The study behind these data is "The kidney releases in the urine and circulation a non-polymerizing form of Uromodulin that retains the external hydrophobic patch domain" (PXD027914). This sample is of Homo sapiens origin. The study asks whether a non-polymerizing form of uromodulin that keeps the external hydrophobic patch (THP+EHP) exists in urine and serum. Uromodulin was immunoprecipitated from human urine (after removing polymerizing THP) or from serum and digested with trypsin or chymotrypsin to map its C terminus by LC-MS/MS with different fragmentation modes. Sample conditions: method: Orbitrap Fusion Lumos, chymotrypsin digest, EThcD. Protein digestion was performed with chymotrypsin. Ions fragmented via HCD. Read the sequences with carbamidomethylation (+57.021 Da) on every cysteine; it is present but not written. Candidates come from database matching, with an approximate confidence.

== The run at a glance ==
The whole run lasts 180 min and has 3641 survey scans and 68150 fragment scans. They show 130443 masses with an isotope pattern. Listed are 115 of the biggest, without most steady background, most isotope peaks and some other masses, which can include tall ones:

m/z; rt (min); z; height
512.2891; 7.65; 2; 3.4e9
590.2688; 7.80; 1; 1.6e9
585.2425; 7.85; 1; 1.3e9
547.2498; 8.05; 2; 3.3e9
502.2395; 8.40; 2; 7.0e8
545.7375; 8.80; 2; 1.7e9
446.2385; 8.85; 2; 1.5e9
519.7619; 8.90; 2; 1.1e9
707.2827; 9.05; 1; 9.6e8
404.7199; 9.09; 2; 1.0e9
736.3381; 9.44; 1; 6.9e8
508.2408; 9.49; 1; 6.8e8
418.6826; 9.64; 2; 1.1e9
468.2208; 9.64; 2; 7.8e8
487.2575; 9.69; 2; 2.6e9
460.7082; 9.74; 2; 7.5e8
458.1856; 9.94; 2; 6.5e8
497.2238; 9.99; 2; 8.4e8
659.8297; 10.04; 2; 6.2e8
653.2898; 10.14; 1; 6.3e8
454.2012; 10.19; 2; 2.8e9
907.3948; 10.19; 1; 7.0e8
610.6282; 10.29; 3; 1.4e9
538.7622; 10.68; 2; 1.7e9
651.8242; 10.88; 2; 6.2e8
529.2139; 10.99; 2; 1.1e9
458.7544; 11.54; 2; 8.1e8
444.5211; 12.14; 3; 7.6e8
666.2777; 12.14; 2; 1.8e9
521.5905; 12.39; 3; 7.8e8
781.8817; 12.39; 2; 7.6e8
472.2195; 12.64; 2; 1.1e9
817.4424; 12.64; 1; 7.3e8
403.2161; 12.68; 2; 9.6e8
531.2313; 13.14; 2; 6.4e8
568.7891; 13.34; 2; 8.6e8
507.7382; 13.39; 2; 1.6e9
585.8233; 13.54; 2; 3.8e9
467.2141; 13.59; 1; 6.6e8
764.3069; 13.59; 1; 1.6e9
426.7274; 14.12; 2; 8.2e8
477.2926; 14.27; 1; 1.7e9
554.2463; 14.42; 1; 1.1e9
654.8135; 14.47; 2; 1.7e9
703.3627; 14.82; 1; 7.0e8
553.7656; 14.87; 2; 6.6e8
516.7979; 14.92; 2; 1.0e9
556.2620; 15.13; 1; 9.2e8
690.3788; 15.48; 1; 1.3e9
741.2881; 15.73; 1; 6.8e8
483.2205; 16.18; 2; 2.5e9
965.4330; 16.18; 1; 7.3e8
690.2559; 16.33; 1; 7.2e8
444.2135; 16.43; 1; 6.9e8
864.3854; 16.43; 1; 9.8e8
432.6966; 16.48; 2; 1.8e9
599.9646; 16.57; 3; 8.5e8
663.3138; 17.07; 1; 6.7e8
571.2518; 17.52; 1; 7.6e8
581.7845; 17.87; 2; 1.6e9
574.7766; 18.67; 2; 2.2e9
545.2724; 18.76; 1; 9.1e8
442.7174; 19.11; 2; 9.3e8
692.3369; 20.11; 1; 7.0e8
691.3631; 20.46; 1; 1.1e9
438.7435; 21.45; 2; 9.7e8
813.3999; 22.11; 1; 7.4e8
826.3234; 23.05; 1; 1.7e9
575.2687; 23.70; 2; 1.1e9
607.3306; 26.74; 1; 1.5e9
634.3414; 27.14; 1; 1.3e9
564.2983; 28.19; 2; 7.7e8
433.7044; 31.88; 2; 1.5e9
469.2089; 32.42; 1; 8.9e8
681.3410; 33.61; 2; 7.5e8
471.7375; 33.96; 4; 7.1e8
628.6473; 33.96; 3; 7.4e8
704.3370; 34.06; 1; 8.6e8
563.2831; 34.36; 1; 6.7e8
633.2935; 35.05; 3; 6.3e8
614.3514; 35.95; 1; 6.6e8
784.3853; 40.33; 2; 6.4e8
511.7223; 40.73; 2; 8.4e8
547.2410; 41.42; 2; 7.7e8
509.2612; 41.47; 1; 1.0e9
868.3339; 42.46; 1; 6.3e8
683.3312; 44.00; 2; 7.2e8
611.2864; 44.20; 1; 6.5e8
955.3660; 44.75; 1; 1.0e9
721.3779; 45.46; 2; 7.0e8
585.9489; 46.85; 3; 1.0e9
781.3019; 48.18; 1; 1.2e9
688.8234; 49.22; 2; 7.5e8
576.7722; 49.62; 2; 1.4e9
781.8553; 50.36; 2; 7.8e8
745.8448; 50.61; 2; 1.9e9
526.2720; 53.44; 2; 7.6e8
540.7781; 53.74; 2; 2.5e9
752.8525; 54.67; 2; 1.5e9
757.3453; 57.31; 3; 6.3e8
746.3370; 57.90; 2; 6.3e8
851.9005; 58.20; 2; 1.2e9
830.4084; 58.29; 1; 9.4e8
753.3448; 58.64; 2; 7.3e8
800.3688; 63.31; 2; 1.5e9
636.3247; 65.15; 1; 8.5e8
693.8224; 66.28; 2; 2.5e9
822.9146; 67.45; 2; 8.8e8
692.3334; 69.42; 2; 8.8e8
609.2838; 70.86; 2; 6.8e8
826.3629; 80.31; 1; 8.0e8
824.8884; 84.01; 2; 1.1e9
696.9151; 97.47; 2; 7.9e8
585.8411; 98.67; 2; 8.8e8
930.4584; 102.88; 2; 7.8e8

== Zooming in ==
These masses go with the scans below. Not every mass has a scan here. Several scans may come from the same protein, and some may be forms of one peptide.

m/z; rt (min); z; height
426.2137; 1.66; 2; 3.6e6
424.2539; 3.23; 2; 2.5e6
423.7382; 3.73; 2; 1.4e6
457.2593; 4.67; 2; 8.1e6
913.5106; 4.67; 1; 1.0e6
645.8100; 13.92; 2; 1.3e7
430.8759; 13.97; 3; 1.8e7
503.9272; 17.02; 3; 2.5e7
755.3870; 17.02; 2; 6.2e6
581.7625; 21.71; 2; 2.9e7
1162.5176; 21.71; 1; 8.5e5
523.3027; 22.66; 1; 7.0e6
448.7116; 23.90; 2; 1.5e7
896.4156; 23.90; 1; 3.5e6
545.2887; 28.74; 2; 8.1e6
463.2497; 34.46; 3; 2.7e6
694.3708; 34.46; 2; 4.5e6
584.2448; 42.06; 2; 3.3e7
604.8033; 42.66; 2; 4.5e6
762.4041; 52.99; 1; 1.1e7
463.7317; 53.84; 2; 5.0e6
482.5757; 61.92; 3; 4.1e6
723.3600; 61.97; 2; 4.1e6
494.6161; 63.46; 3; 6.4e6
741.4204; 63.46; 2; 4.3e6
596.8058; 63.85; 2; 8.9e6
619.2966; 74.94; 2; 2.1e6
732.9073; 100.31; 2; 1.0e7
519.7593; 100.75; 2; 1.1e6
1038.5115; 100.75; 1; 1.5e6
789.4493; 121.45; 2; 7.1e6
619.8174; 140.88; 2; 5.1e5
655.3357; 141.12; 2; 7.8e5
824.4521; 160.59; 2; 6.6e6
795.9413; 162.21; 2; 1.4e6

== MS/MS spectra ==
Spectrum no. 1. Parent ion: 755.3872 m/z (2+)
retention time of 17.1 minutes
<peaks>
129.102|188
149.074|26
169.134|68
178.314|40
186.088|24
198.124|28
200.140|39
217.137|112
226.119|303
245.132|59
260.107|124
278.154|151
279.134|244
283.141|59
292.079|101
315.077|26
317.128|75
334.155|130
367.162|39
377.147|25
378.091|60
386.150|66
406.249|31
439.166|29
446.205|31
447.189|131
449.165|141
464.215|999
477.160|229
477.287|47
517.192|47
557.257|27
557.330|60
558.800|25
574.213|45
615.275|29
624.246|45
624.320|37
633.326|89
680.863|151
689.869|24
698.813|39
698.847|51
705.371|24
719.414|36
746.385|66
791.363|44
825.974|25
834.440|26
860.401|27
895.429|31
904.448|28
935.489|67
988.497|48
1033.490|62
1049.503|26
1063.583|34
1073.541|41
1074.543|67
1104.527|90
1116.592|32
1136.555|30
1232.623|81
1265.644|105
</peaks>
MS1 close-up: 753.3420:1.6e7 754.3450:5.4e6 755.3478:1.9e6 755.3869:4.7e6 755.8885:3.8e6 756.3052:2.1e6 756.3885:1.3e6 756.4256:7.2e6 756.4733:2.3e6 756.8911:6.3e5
Interpreted peaks: 217.137 a2, 245.132 b2, 278.154 y2, 406.249 y3, 447.189 b4, 477.287 y4, 624.320 y11-H2O²⁺, 633.326 y11²⁺, 680.863 b12²⁺, 698.847 y12²⁺, 719.414 y6, 746.385 precursor-H2O²⁺, 791.363 b7, 834.440 y7, 904.448 b8, 935.489 y8, 1033.490 b9, 1063.583 y9, 1104.527 b10, 1232.623 b11, 1265.644 y11
Match: LMSDKTDLEAKKM
P(correct): 99%

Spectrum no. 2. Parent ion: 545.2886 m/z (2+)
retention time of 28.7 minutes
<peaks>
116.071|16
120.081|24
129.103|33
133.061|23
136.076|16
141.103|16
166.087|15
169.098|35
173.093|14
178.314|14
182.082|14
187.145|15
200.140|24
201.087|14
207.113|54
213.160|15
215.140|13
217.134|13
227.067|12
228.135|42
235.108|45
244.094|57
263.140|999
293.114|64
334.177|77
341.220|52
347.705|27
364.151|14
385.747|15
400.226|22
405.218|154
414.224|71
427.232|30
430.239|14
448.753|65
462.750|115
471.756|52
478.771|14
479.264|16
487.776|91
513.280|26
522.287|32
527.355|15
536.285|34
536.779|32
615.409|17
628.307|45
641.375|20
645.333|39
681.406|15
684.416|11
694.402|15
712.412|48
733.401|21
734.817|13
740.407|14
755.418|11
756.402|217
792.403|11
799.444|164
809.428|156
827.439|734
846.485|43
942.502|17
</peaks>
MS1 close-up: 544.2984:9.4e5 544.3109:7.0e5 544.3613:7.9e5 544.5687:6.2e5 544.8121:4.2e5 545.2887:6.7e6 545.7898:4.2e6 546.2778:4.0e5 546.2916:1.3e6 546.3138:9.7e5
Interpreted peaks: 120.081 imm(F), 141.103 int(AP-CO), 166.087 y1, 169.098 int(AP), 200.140 int(KA), 227.067 b2-NH3, 244.094 b2, 263.140 y2, 334.177 y3, 405.218 b7-H2O²⁺, 414.224 b7²⁺, 462.750 b8²⁺, 478.771 y8-H2O²⁺, 479.264 y8-NH3²⁺, 487.776 y8²⁺, 513.280 b4, 536.285 precursor-H2O²⁺, 536.779 precursor-NH3²⁺, 628.307 b5, 733.401 y6, 756.402 b6, 799.444 a7, 809.428 b7-H2O, 827.439 b7, 846.485 y7
Match: DQLRDKAPF
P(correct): 99%

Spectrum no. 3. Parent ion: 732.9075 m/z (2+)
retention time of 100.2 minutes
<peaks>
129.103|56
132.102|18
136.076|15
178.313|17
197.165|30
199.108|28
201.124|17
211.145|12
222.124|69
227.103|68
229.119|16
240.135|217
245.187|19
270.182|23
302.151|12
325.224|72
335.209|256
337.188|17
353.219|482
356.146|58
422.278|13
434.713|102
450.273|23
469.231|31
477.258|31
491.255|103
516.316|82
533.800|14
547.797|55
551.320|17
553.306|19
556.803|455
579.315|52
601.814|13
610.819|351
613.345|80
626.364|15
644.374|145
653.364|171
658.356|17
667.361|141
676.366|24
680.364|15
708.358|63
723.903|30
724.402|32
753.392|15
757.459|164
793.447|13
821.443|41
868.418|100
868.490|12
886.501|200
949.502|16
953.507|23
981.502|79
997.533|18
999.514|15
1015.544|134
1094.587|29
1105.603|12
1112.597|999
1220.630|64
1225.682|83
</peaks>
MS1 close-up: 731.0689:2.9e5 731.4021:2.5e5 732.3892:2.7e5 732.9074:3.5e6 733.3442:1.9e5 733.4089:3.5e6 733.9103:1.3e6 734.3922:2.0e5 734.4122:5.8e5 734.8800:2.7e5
Interpreted peaks: 132.102 y1, 199.108 int(PE-CO), 201.124 int(DI-CO), 211.145 int(LP), 222.124 b2-H2O, 227.103 int(PE), 229.119 int(DI), 240.135 b2, 245.187 y2, 325.224 a3, 335.209 b3-H2O, 353.219 b3, 356.146 int(PEE), 422.278 a4, 450.273 b4, 469.231 int(LPEE), 516.316 y4, 547.797 y9-H2O²⁺, 551.320 a5, 553.306 b9²⁺, 556.803 y9²⁺, 579.315 b5, 601.814 b10-H2O²⁺, 610.819 b10²⁺, 613.345 y10²⁺, 626.364 y5-H2O, 644.374 y5, 658.356 b11-H2O²⁺, 667.361 b11²⁺, 680.364 a6, 708.358 b6, 723.903 precursor-H2O²⁺, 724.402 precursor-NH3²⁺, 753.392 int(PEEIQR), 757.459 y6, 793.447 a7, 821.443 b7, 868.490 y7-H2O, 886.501 y7, 949.502 b8, 997.533 y8-H2O, 1015.544 y8, 1094.587 y9-H2O, 1105.603 b9, 1112.597 y9, 1220.630 b10, 1225.682 y10
Match: (pyro)-QKLPEEIQRDIL
P(correct): 99%

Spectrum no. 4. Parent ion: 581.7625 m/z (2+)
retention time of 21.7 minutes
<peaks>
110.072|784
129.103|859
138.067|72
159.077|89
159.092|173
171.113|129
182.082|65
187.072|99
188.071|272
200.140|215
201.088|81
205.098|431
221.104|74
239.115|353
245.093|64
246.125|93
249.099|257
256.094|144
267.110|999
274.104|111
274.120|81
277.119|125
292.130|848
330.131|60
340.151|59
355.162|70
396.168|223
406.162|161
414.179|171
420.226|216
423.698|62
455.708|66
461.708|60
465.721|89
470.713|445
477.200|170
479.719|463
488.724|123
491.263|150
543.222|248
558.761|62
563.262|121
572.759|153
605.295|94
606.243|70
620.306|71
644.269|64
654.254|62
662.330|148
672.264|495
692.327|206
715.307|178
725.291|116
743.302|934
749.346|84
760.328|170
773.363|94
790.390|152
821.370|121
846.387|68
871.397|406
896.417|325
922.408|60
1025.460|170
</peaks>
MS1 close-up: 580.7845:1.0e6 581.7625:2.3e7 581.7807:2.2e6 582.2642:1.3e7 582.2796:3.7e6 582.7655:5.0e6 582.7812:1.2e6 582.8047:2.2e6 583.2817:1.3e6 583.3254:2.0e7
Interpreted peaks: 110.072 imm(H), 159.092 imm(W), 200.140 int(AK), 201.088 int(EA), 205.098 y1, 239.115 a2, 249.099 b2-H2O, 267.110 b2, 274.120 y2-H2O, 277.119 int(EF), 292.130 y2, 330.131 int(EEA), 396.168 b3-H2O, 406.162 int(EFE), 414.179 b3, 420.226 y3, 470.713 b8-H2O²⁺, 477.200 int(FEEA), 479.719 b8²⁺, 491.263 y4, 543.222 b4, 572.759 precursor-H2O²⁺, 620.306 y5, 644.269 a5, 654.254 b5-H2O, 672.264 b5, 715.307 a6, 725.291 b6-H2O, 743.302 b6, 749.346 y6, 871.397 b7, 896.417 y7, 1025.460 y8
Match: HEFEEAKSW
P(correct): 99%

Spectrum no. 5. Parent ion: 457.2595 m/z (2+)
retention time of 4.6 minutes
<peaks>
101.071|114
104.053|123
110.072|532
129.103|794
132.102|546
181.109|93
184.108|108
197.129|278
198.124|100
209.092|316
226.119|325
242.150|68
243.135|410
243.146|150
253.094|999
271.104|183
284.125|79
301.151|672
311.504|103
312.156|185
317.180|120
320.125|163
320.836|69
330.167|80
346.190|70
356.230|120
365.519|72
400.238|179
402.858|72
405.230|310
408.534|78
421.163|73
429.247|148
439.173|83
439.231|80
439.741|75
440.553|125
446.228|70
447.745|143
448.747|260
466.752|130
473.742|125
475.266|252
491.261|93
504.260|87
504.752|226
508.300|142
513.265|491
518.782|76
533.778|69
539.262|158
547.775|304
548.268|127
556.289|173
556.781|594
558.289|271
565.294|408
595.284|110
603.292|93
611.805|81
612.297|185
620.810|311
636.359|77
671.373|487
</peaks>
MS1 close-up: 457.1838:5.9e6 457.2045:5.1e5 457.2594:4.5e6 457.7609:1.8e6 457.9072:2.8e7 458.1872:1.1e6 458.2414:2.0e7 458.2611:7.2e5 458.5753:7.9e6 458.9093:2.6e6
Interpreted peaks: 101.071 imm(Q), 226.119 b2-NH3, 243.146 b2, 284.125 y3-NH3, 301.151 y3, 356.230 b3, 400.238 y7²⁺, 429.247 y4, 448.747 precursor-NH3²⁺, 558.289 y5, 671.373 y6
Match: NKLEKPQG
P(correct): 99%

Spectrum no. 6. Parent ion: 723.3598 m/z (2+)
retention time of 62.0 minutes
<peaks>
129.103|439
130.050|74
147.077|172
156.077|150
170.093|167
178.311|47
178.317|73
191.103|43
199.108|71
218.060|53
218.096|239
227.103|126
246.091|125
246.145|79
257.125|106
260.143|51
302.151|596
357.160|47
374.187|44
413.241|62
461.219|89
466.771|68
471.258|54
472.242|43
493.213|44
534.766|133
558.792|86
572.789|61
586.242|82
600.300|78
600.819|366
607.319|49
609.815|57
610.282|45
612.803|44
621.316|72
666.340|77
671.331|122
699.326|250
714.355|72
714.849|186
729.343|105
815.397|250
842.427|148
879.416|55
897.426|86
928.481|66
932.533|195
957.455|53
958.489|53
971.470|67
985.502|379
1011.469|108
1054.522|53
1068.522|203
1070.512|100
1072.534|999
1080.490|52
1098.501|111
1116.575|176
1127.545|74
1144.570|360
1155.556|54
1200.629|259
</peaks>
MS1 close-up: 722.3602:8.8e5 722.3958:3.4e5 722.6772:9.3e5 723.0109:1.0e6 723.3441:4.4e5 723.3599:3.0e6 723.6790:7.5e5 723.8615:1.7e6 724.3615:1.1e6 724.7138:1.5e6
Interpreted peaks: 218.096 a2, 246.091 b2, 260.143 int(MK), 302.151 y2, 357.160 b3-NH3, 374.187 b3, 461.219 b4, 572.789 b10²⁺, 600.819 y10²⁺, 612.803 b11-NH3²⁺, 621.316 b11²⁺, 666.340 y11²⁺, 714.355 precursor-H2O²⁺, 714.849 precursor-NH3²⁺, 815.397 y6, 928.481 y7, 958.489 b9, 985.502 y8, 1054.522 y9-H2O, 1072.534 y9, 1116.575 a10, 1127.545 b10-NH3, 1144.570 b10, 1200.629 y10
Match: NMKSGIGRNWPW
P(correct): 99%

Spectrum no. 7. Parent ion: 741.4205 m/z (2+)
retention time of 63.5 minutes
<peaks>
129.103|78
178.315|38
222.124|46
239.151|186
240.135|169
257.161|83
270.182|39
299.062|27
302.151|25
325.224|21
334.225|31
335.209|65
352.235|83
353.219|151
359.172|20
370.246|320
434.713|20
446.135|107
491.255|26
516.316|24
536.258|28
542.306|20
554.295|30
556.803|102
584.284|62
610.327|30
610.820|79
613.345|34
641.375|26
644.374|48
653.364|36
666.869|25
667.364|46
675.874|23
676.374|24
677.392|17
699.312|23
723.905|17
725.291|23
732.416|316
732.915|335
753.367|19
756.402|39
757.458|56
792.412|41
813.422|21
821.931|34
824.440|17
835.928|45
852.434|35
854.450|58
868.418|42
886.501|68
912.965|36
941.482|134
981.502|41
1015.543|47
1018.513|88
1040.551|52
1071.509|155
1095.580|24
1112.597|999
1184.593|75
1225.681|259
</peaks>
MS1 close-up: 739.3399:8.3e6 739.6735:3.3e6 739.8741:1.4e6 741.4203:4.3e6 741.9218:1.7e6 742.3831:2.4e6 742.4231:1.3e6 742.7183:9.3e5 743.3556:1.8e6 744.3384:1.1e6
Compared with scan 3, this peptide measures about 17.03 Da heavier. The peaks in common include scan 3's y5, y6, y7, y8, y9, y9²⁺, y10 and y10²⁺. Moved by the same mass, divided by the ion's charge: that scan's b2 to 257.161, b3 to 370.246, b11²⁺ to 675.874.
Interpreted peaks: 239.151 b2-H2O, 240.135 b2-NH3, 257.161 b2, 352.235 b3-H2O, 353.219 b3-NH3, 370.246 b3, 516.316 y4, 556.803 y9²⁺, 610.327 b10-H2O²⁺, 610.820 b10-NH3²⁺, 613.345 y10²⁺, 644.374 y5, 666.869 b11-H2O²⁺, 667.364 b11-NH3²⁺, 675.874 b11²⁺, 676.374 b11²⁺ 13C, 677.392 y11²⁺, 732.416 precursor-H2O²⁺, 732.915 precursor-NH3²⁺, 757.458 y6, 886.501 y7, 1015.543 y8, 1095.580 y9-NH3, 1112.597 y9, 1225.681 y10
Match: QKLPEEIQRDIL
P(correct): 99%

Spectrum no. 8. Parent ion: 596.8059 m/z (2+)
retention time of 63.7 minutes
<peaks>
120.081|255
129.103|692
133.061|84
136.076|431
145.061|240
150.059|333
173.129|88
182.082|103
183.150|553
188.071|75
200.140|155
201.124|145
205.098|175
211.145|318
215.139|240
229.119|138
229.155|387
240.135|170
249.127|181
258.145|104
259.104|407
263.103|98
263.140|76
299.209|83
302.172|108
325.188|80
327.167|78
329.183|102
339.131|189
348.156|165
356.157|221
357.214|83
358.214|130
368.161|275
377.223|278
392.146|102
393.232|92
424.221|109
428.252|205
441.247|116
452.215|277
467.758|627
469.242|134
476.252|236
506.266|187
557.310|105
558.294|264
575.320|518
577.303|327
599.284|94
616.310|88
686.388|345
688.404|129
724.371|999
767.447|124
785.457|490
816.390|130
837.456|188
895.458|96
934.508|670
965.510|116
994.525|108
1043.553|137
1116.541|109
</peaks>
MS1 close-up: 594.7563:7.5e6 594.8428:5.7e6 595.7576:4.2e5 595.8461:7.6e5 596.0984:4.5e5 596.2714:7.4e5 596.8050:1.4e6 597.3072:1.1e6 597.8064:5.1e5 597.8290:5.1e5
Interpreted peaks: 120.081 imm(F), 145.061 b2, 150.059 y1, 183.150 int(PI-CO), 211.145 int(PI), 240.135 int(EK-H2O), 249.127 y2, 258.145 int(EK), 259.104 b3, 325.188 int(NPI), 329.183 int(AEK), 339.131 b4-NH3, 348.156 int(FAE), 356.157 b4, 357.214 int(EKV), 358.214 int(PIF), 377.223 y3, 428.252 int(AEKV), 441.247 a5, 452.215 b5-NH3, 467.758 y8²⁺, 469.242 b5, 476.252 int(FAEK), 506.266 y4, 558.294 int(PIFAE), 577.303 y5, 599.284 b6-NH3, 616.310 b6, 686.388 int(PIFAEK), 724.371 y6, 816.390 b8, 837.456 y7, 934.508 y8, 1043.553 b10
Match: SGNPIFAEKVM
P(correct): 99%

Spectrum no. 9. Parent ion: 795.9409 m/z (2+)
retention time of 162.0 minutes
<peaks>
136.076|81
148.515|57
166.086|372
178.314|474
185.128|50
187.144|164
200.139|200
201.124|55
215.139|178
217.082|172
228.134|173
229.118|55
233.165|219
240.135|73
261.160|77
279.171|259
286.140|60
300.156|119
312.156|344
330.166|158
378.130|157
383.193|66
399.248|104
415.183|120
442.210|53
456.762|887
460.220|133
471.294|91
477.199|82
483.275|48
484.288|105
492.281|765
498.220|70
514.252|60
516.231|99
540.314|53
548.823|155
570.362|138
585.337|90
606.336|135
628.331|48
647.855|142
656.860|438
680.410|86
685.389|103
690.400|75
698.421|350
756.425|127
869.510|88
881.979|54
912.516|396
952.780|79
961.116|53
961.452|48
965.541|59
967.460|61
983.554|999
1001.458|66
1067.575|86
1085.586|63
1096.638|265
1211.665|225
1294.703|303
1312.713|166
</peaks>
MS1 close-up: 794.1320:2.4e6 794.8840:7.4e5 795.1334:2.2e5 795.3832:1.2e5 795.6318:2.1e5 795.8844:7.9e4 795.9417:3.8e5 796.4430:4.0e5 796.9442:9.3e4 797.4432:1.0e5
Interpreted peaks: 166.086 y1, 185.128 int(AL), 187.144 int(TI-CO), 200.139 a2, 201.124 int(LD-CO), 215.139 int(TI), 217.082 int(DT), 228.134 b2, 229.118 int(LD), 261.160 y2-H2O, 279.171 y2, 286.140 int(VDA), 300.156 int(DAL), 312.156 int(LDT-H2O), 330.166 int(LDT), 399.248 b8²⁺, 415.183 int(DALD), 456.762 b9²⁺, 483.275 b10-H2O²⁺, 484.288 b5, 492.281 b10²⁺, 540.314 b11-NH3²⁺, 548.823 b11²⁺, 585.337 b6, 606.336 b12²⁺, 647.855 b13-H2O²⁺, 656.860 b13²⁺, 680.410 b7-H2O, 698.421 b7, 912.516 b9, 965.541 b10-H2O, 983.554 b10, 1096.638 b11, 1211.665 b12, 1294.703 b13-H2O, 1312.713 b13
Match: NIKGATIVDALDTLF
P(correct): 99%

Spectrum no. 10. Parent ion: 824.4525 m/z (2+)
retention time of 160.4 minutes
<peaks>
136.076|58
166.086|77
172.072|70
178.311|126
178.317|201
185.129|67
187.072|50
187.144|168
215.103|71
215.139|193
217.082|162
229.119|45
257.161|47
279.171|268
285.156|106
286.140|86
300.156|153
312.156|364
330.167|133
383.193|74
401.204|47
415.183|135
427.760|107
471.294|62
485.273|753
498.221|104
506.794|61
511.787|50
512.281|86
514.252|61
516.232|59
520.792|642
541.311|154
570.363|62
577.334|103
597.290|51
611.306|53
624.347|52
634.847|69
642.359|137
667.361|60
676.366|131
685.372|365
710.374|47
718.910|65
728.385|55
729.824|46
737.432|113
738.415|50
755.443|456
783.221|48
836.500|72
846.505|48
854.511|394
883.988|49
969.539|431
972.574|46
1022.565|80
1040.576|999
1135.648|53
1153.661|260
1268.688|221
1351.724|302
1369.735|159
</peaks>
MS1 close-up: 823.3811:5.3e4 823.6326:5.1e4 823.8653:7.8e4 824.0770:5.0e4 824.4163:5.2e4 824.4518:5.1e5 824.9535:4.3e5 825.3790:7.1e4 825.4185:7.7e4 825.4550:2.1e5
Against scan 9, the neutral mass is about 57.02 Da heavier. Shared peaks include scan 9's y1 and y2. Shifted by that mass, divided by the ion's charge: scan 9's b2 to 285.156 (b3 here), b5 to 541.311 (b6 here), b6 to 642.359 (b7 here), b7 to 755.443 (b8 here), b8²⁺ to 427.760 (b9²⁺ here).
Interpreted peaks: 166.086 y1, 172.072 b2, 185.129 int(AL), 187.072 int(DA), 187.144 int(TI-CO), 215.103 int(VD), 215.139 int(TI), 217.082 int(DT), 229.119 int(LD), 257.161 a3, 279.171 y2, 285.156 b3, 286.140 int(VDA), 300.156 int(DAL), 312.156 int(LDT-H2O), 330.167 int(LDT), 401.204 int(ALDT), 415.183 int(DALD), 427.760 b9²⁺, 485.273 b10²⁺, 511.787 b11-H2O²⁺, 512.281 b11-NH3²⁺, 520.792 b11²⁺, 541.311 b6, 577.334 b12²⁺, 624.347 b7-H2O, 634.847 b13²⁺, 642.359 b7, 676.366 b14-H2O²⁺, 685.372 b14²⁺, 737.432 b8-H2O, 738.415 b8-NH3, 755.443 b8, 836.500 b9-H2O, 854.511 b9, 969.539 b10, 1022.565 b11-H2O, 1040.576 b11, 1135.648 b12-H2O, 1153.661 b12, 1268.688 b13, 1351.724 b14-H2O, 1369.735 b14
Match: GNIKGATIVDALDTLF
P(correct): 99%

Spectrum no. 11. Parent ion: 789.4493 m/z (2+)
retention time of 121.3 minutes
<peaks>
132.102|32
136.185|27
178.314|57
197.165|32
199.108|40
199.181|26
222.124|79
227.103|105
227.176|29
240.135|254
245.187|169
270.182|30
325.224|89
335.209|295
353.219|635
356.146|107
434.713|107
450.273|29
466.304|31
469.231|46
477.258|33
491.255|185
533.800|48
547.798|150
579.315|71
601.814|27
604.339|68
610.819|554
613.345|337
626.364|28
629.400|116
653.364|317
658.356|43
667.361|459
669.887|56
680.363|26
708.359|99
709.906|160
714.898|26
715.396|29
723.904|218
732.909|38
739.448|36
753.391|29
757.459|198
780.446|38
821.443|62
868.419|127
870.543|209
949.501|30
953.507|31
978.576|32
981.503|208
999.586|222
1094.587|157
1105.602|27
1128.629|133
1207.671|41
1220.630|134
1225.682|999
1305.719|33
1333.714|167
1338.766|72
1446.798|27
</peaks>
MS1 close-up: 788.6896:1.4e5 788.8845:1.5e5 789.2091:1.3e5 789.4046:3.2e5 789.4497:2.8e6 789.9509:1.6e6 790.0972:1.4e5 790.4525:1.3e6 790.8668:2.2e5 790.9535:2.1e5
Compared with scan 3, this peptide measures about 113.08 Da heavier. Shared peaks include scan 3's b7, b8, b9, b10, b10²⁺, b11²⁺, y1 and y2. Shifted by that mass: scan 3's y4 to 629.400 (y5 here), y5 to 757.459 (y6 here), y6 to 870.543 (y7 here), y7 to 999.586 (y8 here), y8 to 1128.629 (y9 here).
Interpreted peaks: 132.102 y1, 199.108 int(PE-CO), 222.124 b2-H2O, 227.103 int(PE), 227.176 y2-H2O, 240.135 b2, 245.187 y2, 325.224 a3, 335.209 b3-H2O, 353.219 b3, 356.146 int(PEE), 450.273 b4, 469.231 int(LPEE), 579.315 b5, 601.814 b10-H2O²⁺, 604.339 y10-H2O²⁺, 610.819 b10²⁺, 613.345 y10²⁺, 629.400 y5, 658.356 b11-H2O²⁺, 667.361 b11²⁺, 669.887 y11²⁺, 680.363 a6, 708.359 b6, 714.898 b12-H2O²⁺, 715.396 b12-NH3²⁺, 723.904 b12²⁺, 739.448 y6-H2O, 753.391 int(PEEIQR), 757.459 y6, 780.446 precursor-H2O²⁺, 821.443 b7, 870.543 y7, 949.501 b8, 999.586 y8, 1105.602 b9, 1128.629 y9, 1207.671 y10-H2O, 1220.630 b10, 1225.682 y10, 1305.719 a11, 1333.714 b11, 1338.766 y11, 1446.798 b12
Match: (pyro)-QKLPEEIQRDILL
P(correct): 99%

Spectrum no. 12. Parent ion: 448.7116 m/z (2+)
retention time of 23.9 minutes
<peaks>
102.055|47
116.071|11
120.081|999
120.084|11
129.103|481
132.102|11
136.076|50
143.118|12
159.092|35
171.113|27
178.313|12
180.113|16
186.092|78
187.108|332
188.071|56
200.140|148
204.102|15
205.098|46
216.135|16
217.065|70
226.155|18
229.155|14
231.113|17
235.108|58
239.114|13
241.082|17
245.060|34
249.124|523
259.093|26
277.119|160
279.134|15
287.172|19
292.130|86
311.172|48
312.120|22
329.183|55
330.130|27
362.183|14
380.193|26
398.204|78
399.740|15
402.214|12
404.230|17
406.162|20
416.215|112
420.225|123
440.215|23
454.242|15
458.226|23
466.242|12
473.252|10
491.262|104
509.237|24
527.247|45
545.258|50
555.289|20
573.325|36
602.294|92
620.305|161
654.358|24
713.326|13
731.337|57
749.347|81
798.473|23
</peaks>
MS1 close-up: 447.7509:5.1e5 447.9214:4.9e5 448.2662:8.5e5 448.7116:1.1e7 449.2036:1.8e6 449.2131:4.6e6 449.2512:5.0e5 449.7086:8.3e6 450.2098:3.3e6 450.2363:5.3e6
Against scan 4, this peptide measures about 266.10 Da lighter. The peaks in common include scan 4's y1, y2, y3, y4, y5 and y6. Moved by the same mass: that scan's b4 to 277.119 (b2 here), b5 to 406.162 (b3 here).
Interpreted peaks: 102.055 imm(E), 120.081 imm(F), 159.092 imm(W), 200.140 int(AK), 205.098 y1, 216.135 int(KS), 241.082 int(EE-H2O), 249.124 a2, 259.093 int(EE), 277.119 b2, 287.172 int(AKS), 292.130 y2, 311.172 int(EAK-H2O), 312.120 int(EEA-H2O), 329.183 int(EAK), 330.130 int(EEA), 402.214 y3-H2O, 406.162 b3, 416.215 int(EAKS), 420.225 y3, 458.226 int(EEAK), 473.252 y4-H2O, 491.262 y4, 602.294 y5-H2O, 620.305 y5, 731.337 y6-H2O, 749.347 y6
Match: FEEAKSW
P(correct): 99%

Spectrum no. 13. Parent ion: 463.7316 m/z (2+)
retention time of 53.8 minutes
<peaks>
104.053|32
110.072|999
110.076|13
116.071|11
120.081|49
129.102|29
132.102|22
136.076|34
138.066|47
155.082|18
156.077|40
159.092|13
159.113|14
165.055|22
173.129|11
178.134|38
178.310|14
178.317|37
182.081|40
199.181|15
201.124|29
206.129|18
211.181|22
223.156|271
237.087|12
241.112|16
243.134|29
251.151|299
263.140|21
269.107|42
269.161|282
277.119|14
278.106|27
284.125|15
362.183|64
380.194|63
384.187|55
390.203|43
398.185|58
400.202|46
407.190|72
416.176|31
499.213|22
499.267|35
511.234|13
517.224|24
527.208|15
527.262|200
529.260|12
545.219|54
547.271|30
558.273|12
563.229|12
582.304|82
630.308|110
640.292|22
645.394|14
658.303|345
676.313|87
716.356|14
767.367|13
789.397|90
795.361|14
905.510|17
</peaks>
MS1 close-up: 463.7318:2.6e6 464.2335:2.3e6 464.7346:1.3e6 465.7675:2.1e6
Interpreted peaks: 104.053 imm(M), 110.072 imm(H), 120.081 imm(F), 132.102 y1, 223.156 a2, 241.112 int(MH-CO), 243.134 int(LE), 251.151 b2, 269.107 int(MH), 269.161 y2, 277.119 int(EF), 362.183 b3-H2O, 380.194 b3, 390.203 int(LEF), 398.185 b6²⁺, 400.202 y3, 416.176 int(FMH), 499.267 a4, 527.262 b4, 529.260 y4-H2O, 545.219 int(EFMH), 547.271 y4, 630.308 a5, 640.292 b5-H2O, 658.303 b5, 676.313 y5, 767.367 a6, 789.397 y6, 795.361 b6
Match: HLEFMHL
P(correct): 95%

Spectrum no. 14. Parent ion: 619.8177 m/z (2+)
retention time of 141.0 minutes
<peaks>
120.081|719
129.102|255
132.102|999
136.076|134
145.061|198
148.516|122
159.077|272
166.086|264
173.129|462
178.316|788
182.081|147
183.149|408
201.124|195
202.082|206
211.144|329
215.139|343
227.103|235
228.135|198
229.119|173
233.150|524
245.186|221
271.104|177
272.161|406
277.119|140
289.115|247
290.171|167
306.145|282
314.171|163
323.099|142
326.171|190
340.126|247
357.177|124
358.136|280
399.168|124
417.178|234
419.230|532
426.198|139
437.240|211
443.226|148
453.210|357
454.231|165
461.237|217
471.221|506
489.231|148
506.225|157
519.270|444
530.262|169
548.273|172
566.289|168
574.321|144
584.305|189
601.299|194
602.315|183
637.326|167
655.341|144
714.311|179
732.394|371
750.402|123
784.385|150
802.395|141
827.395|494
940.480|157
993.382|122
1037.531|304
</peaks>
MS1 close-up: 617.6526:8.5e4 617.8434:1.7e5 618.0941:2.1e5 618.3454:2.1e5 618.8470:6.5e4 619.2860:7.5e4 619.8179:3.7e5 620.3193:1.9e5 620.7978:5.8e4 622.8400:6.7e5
Interpreted peaks: 120.081 imm(F), 132.102 y1, 145.061 b2, 159.077 int(GT), 173.129 int(SI-CO), 201.124 int(SI), 202.082 b3, 215.139 y2-H2O, 233.150 y2, 271.104 b4-H2O, 272.161 y3-H2O, 277.119 int(EF), 289.115 b4, 290.171 y3, 306.145 int(FGT), 314.171 int(LAE), 358.136 b5-H2O, 419.230 y4-H2O, 437.240 y4, 461.237 a6, 471.221 b6-H2O, 489.231 b6, 548.273 y5-H2O, 574.321 a7, 584.305 b7-H2O, 602.315 b7, 637.326 y6, 655.341 b8-H2O, 732.394 y7-H2O, 750.402 y7, 784.385 b9-H2O, 802.395 b9
Match: SGGSSILAEFGTL
P(correct): 99%

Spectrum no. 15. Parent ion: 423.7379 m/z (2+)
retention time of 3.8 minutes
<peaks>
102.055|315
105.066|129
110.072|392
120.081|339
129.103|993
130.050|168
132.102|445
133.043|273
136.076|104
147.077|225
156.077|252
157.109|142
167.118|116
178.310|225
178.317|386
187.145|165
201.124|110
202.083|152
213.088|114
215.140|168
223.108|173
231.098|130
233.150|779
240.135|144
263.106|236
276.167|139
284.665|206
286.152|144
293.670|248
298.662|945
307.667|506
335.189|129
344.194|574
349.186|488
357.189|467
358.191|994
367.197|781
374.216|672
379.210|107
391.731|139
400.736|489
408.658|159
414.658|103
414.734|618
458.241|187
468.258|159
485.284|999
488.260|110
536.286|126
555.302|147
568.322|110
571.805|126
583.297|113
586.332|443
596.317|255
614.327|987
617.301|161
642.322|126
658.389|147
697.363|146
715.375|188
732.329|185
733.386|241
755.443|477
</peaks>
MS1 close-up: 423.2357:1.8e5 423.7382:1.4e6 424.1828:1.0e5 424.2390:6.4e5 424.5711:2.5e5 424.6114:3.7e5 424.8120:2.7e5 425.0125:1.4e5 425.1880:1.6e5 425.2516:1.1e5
Interpreted peaks: 102.055 imm(E), 132.102 y1, 213.088 int(ET-H2O), 215.140 y2-H2O, 231.098 int(ET), 233.150 y2, 286.152 b2, 298.662 b5-H2O²⁺, 307.667 b5²⁺, 349.186 b6-H2O²⁺, 357.189 b3, 358.191 b6²⁺, 414.734 precursor-H2O²⁺, 468.258 b4-NH3, 485.284 b4, 586.332 a5, 596.317 b5-H2O, 614.327 b5, 697.363 b6-H2O, 715.375 b6
Match: REAKETL
P(correct): 99%

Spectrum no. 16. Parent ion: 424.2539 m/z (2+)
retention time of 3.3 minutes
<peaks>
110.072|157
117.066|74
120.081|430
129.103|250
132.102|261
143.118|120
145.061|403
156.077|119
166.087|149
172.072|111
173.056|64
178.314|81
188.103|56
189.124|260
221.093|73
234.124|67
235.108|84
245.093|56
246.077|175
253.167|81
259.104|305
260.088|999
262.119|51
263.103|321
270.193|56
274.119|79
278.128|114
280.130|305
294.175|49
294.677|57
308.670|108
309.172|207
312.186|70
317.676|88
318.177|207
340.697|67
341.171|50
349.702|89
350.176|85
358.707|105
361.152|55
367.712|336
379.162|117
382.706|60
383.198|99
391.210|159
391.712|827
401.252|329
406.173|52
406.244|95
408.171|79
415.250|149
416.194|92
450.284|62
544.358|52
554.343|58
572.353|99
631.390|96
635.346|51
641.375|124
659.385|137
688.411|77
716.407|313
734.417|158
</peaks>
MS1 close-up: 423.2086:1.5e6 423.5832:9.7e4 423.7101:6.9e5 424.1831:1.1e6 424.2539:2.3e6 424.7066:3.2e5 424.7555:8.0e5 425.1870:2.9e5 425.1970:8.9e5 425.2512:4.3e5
Interpreted peaks: 132.102 y1, 189.124 y2, 253.167 b2-NH3, 270.193 b2, 349.702 b7-H2O²⁺, 358.707 b7²⁺, 367.712 y7²⁺, 415.250 precursor-H2O²⁺, 544.358 a5, 554.343 b5-H2O, 572.353 b5, 631.390 a6, 641.375 b6-H2O, 659.385 b6, 688.411 a7, 716.407 b7, 734.417 y7
Match: IRKSSSGL
P(correct): 85%
Competing matches: another sequence or form, 15%

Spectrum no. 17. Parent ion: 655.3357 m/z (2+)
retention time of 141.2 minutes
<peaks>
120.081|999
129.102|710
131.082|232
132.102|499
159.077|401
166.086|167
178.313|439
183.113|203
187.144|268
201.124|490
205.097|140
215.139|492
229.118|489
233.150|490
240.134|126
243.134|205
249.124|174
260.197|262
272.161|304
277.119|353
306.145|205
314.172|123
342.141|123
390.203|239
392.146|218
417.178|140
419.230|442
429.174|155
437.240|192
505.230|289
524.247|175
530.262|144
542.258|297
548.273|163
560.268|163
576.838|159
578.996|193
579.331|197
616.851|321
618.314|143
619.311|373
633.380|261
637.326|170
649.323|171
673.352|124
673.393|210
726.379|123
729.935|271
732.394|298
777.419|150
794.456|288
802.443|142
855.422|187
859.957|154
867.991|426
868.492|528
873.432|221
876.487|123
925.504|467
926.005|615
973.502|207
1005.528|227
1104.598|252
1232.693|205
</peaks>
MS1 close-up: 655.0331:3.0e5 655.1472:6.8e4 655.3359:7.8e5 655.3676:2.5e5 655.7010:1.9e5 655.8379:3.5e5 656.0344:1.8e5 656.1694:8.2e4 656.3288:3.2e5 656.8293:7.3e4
Against scan 14, the neutral mass is about 71.04 Da heavier. Shared peaks include scan 14's y1, y2, y4 and y6. Moved by the same mass: that scan's b6 to 560.268 (b7 here), b7 to 673.352 (b8 here), b9 to 873.432 (b10 here).
Interpreted peaks: 120.081 imm(F), 131.082 a2, 132.102 y1, 159.077 b2, 215.139 y2-H2O, 233.150 y2, 272.161 y3-H2O, 306.145 int(FGT), 314.172 int(LAE), 342.141 b5-H2O, 419.230 y4-H2O, 429.174 b6-H2O, 437.240 y4, 542.258 b7-H2O, 548.273 y5-H2O, 560.268 b7, 619.311 y6-H2O, 637.326 y6, 673.352 b8, 726.379 b9-H2O, 732.394 y7-H2O, 855.422 b10-H2O, 873.432 b10
Match: ASGGSSILAEFGTL
P(correct): 90%

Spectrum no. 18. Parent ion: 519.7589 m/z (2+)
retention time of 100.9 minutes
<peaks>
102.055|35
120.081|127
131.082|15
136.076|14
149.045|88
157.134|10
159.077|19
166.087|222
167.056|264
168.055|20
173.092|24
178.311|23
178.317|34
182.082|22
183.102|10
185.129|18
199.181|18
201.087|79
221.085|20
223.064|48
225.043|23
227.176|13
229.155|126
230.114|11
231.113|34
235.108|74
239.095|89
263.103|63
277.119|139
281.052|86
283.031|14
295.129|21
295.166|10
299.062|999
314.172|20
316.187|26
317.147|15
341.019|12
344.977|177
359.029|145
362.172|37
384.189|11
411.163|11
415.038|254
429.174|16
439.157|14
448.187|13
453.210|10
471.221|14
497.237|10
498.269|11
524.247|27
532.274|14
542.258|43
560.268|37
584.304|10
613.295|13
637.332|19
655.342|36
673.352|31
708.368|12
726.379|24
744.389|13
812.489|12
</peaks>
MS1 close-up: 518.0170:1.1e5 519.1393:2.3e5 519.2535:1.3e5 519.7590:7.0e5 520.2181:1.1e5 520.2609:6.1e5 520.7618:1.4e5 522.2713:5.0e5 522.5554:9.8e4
Compared with scan 17, the neutral mass is about 271.15 Da lighter. Shared peaks include that scan's b2, b7 and b8. Moved by the same mass: scan 17's y4 to 166.087 (y1 here).
Interpreted peaks: 102.055 imm(E), 120.081 imm(F), 131.082 a2, 159.077 b2, 166.087 y1, 277.119 y2-H2O, 295.129 y2, 429.174 b6-H2O, 532.274 a7, 542.258 b7-H2O, 560.268 b7, 655.342 b8-H2O, 673.352 b8, 726.379 b9-H2O, 744.389 b9
Match: ASGGSSILAEF
P(correct): 99%

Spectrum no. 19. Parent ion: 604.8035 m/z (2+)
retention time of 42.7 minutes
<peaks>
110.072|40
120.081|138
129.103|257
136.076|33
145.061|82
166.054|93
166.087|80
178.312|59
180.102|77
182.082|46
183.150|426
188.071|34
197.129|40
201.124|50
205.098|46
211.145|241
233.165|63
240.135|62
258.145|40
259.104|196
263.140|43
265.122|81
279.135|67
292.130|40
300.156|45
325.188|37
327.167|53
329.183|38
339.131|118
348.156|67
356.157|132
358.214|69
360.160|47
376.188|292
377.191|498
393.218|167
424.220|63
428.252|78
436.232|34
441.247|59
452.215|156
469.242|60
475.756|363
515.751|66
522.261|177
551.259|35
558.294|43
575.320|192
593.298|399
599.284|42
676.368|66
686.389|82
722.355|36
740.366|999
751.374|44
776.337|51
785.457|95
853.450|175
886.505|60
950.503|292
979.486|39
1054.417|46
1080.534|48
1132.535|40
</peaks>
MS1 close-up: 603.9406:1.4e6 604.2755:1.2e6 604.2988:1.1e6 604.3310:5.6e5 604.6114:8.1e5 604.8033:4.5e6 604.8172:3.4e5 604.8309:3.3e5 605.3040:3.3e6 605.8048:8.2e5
Compared with scan 8, this peptide measures about 16.00 Da heavier. Shared peaks include scan 8's b2, b3, b4 and b5. Moved by the same mass: scan 8's y1 to 166.054, y2 to 265.122, y3 to 393.218, y4 to 522.261, y5 to 593.298.
Interpreted peaks: 120.081 imm(F), 145.061 b2, 166.054 y1, 183.150 int(PI-CO), 201.124 y2-CH4SO, 211.145 int(PI), 240.135 int(EK-H2O), 258.145 int(EK), 259.104 b3, 265.122 y2, 325.188 int(NPI), 329.183 int(AEK), 339.131 b4-NH3, 348.156 int(FAE), 356.157 b4, 358.214 int(PIF), 376.188 y3-NH3, 393.218 y3, 428.252 int(AEKV), 441.247 a5, 452.215 b5-NH3, 469.242 b5, 475.756 y8²⁺, 522.261 y4, 558.294 int(PIFAE), 593.298 y5, 599.284 b6-NH3, 676.368 y6-CH4SO, 686.389 int(PIFAEK), 722.355 y6-H2O, 740.366 y6, 853.450 y7, 886.505 y8-CH4SO, 950.503 y8
Match: SGNPIFAEKVM(ox)
P(correct): 99%

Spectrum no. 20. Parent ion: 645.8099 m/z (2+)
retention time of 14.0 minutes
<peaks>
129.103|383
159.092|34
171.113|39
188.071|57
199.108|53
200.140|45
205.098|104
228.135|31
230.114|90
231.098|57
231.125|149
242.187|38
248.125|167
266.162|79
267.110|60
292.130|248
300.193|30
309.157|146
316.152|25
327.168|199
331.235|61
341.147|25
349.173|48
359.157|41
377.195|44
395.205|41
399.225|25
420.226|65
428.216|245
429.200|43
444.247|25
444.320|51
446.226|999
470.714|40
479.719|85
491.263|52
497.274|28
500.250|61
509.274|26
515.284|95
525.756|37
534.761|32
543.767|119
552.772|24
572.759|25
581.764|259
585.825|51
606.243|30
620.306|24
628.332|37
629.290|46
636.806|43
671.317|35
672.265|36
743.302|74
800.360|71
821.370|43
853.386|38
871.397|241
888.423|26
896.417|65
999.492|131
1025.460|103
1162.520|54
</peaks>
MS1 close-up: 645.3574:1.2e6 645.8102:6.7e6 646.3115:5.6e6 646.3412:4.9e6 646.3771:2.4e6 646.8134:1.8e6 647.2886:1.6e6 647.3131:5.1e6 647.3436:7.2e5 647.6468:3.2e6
Relative to scan 4, this peptide measures about 128.09 Da heavier. Recurring here: that scan's y1, y2, y3, y4, y5, y7 and y8. Moved by the same mass: scan 4's b2 to 395.205 (b3 here), b4 to 671.317 (b5 here), b5 to 800.360 (b6 here), b6 to 871.397 (b7 here), b7 to 999.492 (b8 here).
Interpreted peaks: 159.092 imm(W), 205.098 y1, 266.162 b2, 292.130 y2, 377.195 b3-H2O, 395.205 b3, 420.226 y3, 491.263 y4, 500.250 b8²⁺, 534.761 b9-H2O²⁺, 543.767 b9²⁺, 572.759 y9-H2O²⁺, 581.764 y9²⁺, 620.306 y5, 636.806 precursor-H2O²⁺, 671.317 b5, 800.360 b6, 853.386 b7-H2O, 871.397 b7, 896.417 y7, 999.492 b8, 1025.460 y8, 1162.520 y9
Match: KHEFEEAKSW
P(correct): 99%

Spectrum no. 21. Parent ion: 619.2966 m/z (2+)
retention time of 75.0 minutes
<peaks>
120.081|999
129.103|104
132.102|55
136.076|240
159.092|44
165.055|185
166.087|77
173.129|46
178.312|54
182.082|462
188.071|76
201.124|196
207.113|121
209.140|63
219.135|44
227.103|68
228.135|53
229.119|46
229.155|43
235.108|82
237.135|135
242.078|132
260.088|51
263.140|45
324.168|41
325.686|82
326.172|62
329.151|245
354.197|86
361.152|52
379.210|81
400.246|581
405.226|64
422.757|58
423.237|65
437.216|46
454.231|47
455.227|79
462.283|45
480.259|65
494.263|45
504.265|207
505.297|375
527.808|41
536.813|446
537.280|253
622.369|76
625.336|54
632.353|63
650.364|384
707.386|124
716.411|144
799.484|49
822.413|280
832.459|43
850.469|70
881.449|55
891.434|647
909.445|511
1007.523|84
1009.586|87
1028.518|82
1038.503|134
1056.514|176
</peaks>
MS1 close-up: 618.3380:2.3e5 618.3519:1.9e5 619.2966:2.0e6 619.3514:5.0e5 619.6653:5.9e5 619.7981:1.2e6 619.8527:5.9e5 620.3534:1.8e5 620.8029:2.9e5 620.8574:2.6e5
Interpreted peaks: 120.081 imm(F), 136.076 imm(Y), 182.082 y1, 207.113 int(SF-CO), 209.140 a2, 228.135 int(GGL), 235.108 int(SF), 237.135 b2, 242.078 int(GDS-H2O), 260.088 int(GDS), 324.168 b3, 325.686 b7²⁺, 329.151 y2, 354.197 b8²⁺, 405.226 b4-H2O, 423.237 b4, 455.227 b10²⁺, 480.259 b5, 537.280 b6, 622.369 a7, 632.353 b7-H2O, 650.364 b7, 707.386 b8, 822.413 b9, 881.449 a10, 891.434 b10-H2O, 909.445 b10, 1028.518 a11, 1038.503 b11-H2O, 1056.514 b11
Match: HVSVGGLGDSFY
P(correct): 99%

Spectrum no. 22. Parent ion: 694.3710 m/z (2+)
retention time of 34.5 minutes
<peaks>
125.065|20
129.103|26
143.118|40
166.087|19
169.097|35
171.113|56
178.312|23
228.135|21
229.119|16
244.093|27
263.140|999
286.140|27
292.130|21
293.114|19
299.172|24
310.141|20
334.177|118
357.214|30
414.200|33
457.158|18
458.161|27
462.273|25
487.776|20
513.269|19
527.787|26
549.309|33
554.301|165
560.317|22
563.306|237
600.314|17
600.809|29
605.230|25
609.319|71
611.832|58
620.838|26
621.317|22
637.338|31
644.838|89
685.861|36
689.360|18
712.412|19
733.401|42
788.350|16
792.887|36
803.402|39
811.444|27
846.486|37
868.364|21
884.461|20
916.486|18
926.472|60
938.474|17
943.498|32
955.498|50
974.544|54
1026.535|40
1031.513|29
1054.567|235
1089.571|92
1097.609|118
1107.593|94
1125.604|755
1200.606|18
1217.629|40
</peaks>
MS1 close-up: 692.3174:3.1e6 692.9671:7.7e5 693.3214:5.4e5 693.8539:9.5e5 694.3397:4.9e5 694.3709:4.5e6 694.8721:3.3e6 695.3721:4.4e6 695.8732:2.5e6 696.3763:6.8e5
Compared with scan 2, the neutral mass is about 298.16 Da heavier. Recurring here: scan 2's y1, y2, y3, y6, y7 and y8²⁺. Shifted by that mass, divided by the ion's charge: that scan's b4 to 811.444 (b7 here), b5 to 926.472 (b8 here), b6 to 1054.567 (b9 here), b7 to 1125.604 (b10 here), b7²⁺ to 563.306 (b10²⁺ here).
Interpreted peaks: 143.118 a2, 166.087 y1, 169.097 int(AP), 171.113 b2, 244.093 int(QD), 263.140 y2, 299.172 b3, 334.177 y3, 414.200 b4, 462.273 y4, 487.776 y8²⁺, 527.787 b9²⁺, 554.301 b10-H2O²⁺, 563.306 b10²⁺, 600.314 y10-H2O²⁺, 600.809 y10-NH3²⁺, 609.319 y10²⁺, 611.832 b11²⁺, 637.338 b6-H2O, 644.838 y11²⁺, 685.861 precursor-NH3²⁺, 733.401 y6, 811.444 b7, 846.486 y7, 926.472 b8, 974.544 y8, 1054.567 b9, 1089.571 y9, 1097.609 a10, 1107.593 b10-H2O, 1125.604 b10, 1200.606 y10-NH3, 1217.629 y10
Match: VAQDQLRDKAPF
P(correct): 99%

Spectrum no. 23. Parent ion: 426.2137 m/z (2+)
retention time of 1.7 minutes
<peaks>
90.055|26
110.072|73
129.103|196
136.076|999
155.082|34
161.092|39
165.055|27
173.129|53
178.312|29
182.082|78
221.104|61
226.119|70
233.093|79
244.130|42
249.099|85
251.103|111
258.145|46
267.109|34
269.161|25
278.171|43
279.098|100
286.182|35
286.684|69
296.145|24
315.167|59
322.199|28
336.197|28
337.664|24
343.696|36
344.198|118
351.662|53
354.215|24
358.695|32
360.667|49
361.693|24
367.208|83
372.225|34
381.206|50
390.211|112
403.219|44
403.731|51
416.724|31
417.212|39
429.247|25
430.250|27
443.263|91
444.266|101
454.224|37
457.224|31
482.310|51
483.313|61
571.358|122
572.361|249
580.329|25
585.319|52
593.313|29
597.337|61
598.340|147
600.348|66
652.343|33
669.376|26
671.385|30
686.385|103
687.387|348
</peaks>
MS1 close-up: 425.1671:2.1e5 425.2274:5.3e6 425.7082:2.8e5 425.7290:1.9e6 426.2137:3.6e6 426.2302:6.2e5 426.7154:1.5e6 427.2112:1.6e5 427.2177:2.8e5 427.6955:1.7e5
Interpreted peaks: 110.072 imm(H), 249.099 b2-H2O, 267.109 b2, 269.161 y2, 351.662 b6-H2O²⁺, 360.667 b6²⁺, 361.693 y6²⁺, 367.208 a3, 417.212 precursor-H2O²⁺, 457.224 y4, 585.319 y5
Match: EHKMGHL
P(correct): 75%
Competing matches: another sequence or form, 25%

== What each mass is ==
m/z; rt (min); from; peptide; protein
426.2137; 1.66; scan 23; EHKMGHL (uncertain); MAN1A1, if the peptide is right
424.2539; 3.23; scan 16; IRKSSSGL; MAN1A1
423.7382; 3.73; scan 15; REAKETL; MAN1A1
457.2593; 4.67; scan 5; NKLEKPQG; MAN1A1
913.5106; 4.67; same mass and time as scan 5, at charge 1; NKLEKPQG; MAN1A1
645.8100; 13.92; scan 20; KHEFEEAKSW; MAN1A1
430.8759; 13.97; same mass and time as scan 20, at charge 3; KHEFEEAKSW; MAN1A1
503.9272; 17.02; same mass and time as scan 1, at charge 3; LMSDKTDLEAKKM; MAN1A1
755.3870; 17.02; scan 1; LMSDKTDLEAKKM; MAN1A1
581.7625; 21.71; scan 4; HEFEEAKSW; MAN1A1
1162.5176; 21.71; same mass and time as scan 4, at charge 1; HEFEEAKSW; MAN1A1
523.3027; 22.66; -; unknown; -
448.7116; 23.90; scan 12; FEEAKSW; MAN1A1
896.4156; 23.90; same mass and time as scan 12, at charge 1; FEEAKSW; MAN1A1
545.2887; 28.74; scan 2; DQLRDKAPF; MAN1A1
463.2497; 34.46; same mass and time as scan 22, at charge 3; VAQDQLRDKAPF; MAN1A1
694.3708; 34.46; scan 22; VAQDQLRDKAPF; MAN1A1
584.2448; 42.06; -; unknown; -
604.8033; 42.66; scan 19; SGNPIFAEKVM(ox); MAN1A1
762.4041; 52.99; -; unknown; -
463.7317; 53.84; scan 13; HLEFMHL; MAN1A1
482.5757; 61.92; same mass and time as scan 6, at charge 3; NMKSGIGRNWPW; MAN1A1
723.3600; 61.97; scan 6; NMKSGIGRNWPW; MAN1A1
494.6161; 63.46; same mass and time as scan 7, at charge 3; QKLPEEIQRDIL; MAN1A1
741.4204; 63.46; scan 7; QKLPEEIQRDIL; MAN1A1
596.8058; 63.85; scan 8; SGNPIFAEKVM; MAN1A1
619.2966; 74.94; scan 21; HVSVGGLGDSFY; MAN1A1 (or a close relative)
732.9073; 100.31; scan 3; (pyro)-QKLPEEIQRDIL; MAN1A1
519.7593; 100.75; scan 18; ASGGSSILAEF; MAN1A1
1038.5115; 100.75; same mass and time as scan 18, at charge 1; ASGGSSILAEF; MAN1A1
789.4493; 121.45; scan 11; (pyro)-QKLPEEIQRDILL; MAN1A1
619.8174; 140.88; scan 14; SGGSSILAEFGTL; MAN1A1
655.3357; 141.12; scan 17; ASGGSSILAEFGTL; MAN1A1
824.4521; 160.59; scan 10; GNIKGATIVDALDTLF; MAN1A1
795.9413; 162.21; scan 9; NIKGATIVDALDTLF; MAN1A1

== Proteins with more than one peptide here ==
- Scans 1, 2, 3, 4, 5, 6, 7, 8, 9, 10, 11, 12, 13, 14, 15, 16, 17, 18, 19, 20, 21 and 22: 20 peptides of Mannosyl-oligosaccharide 1,2-alpha-mannosidase IA (MAN1A1, P33908). These scans cover residues 133-152, 157-168, 234-249, 254-263, 328-360, 364-374, 381-388, 405-416, 424-436 and 449-456 of its 653 residues. 1 of the peptides could also come from a close relative. Scan 23 may belong here too.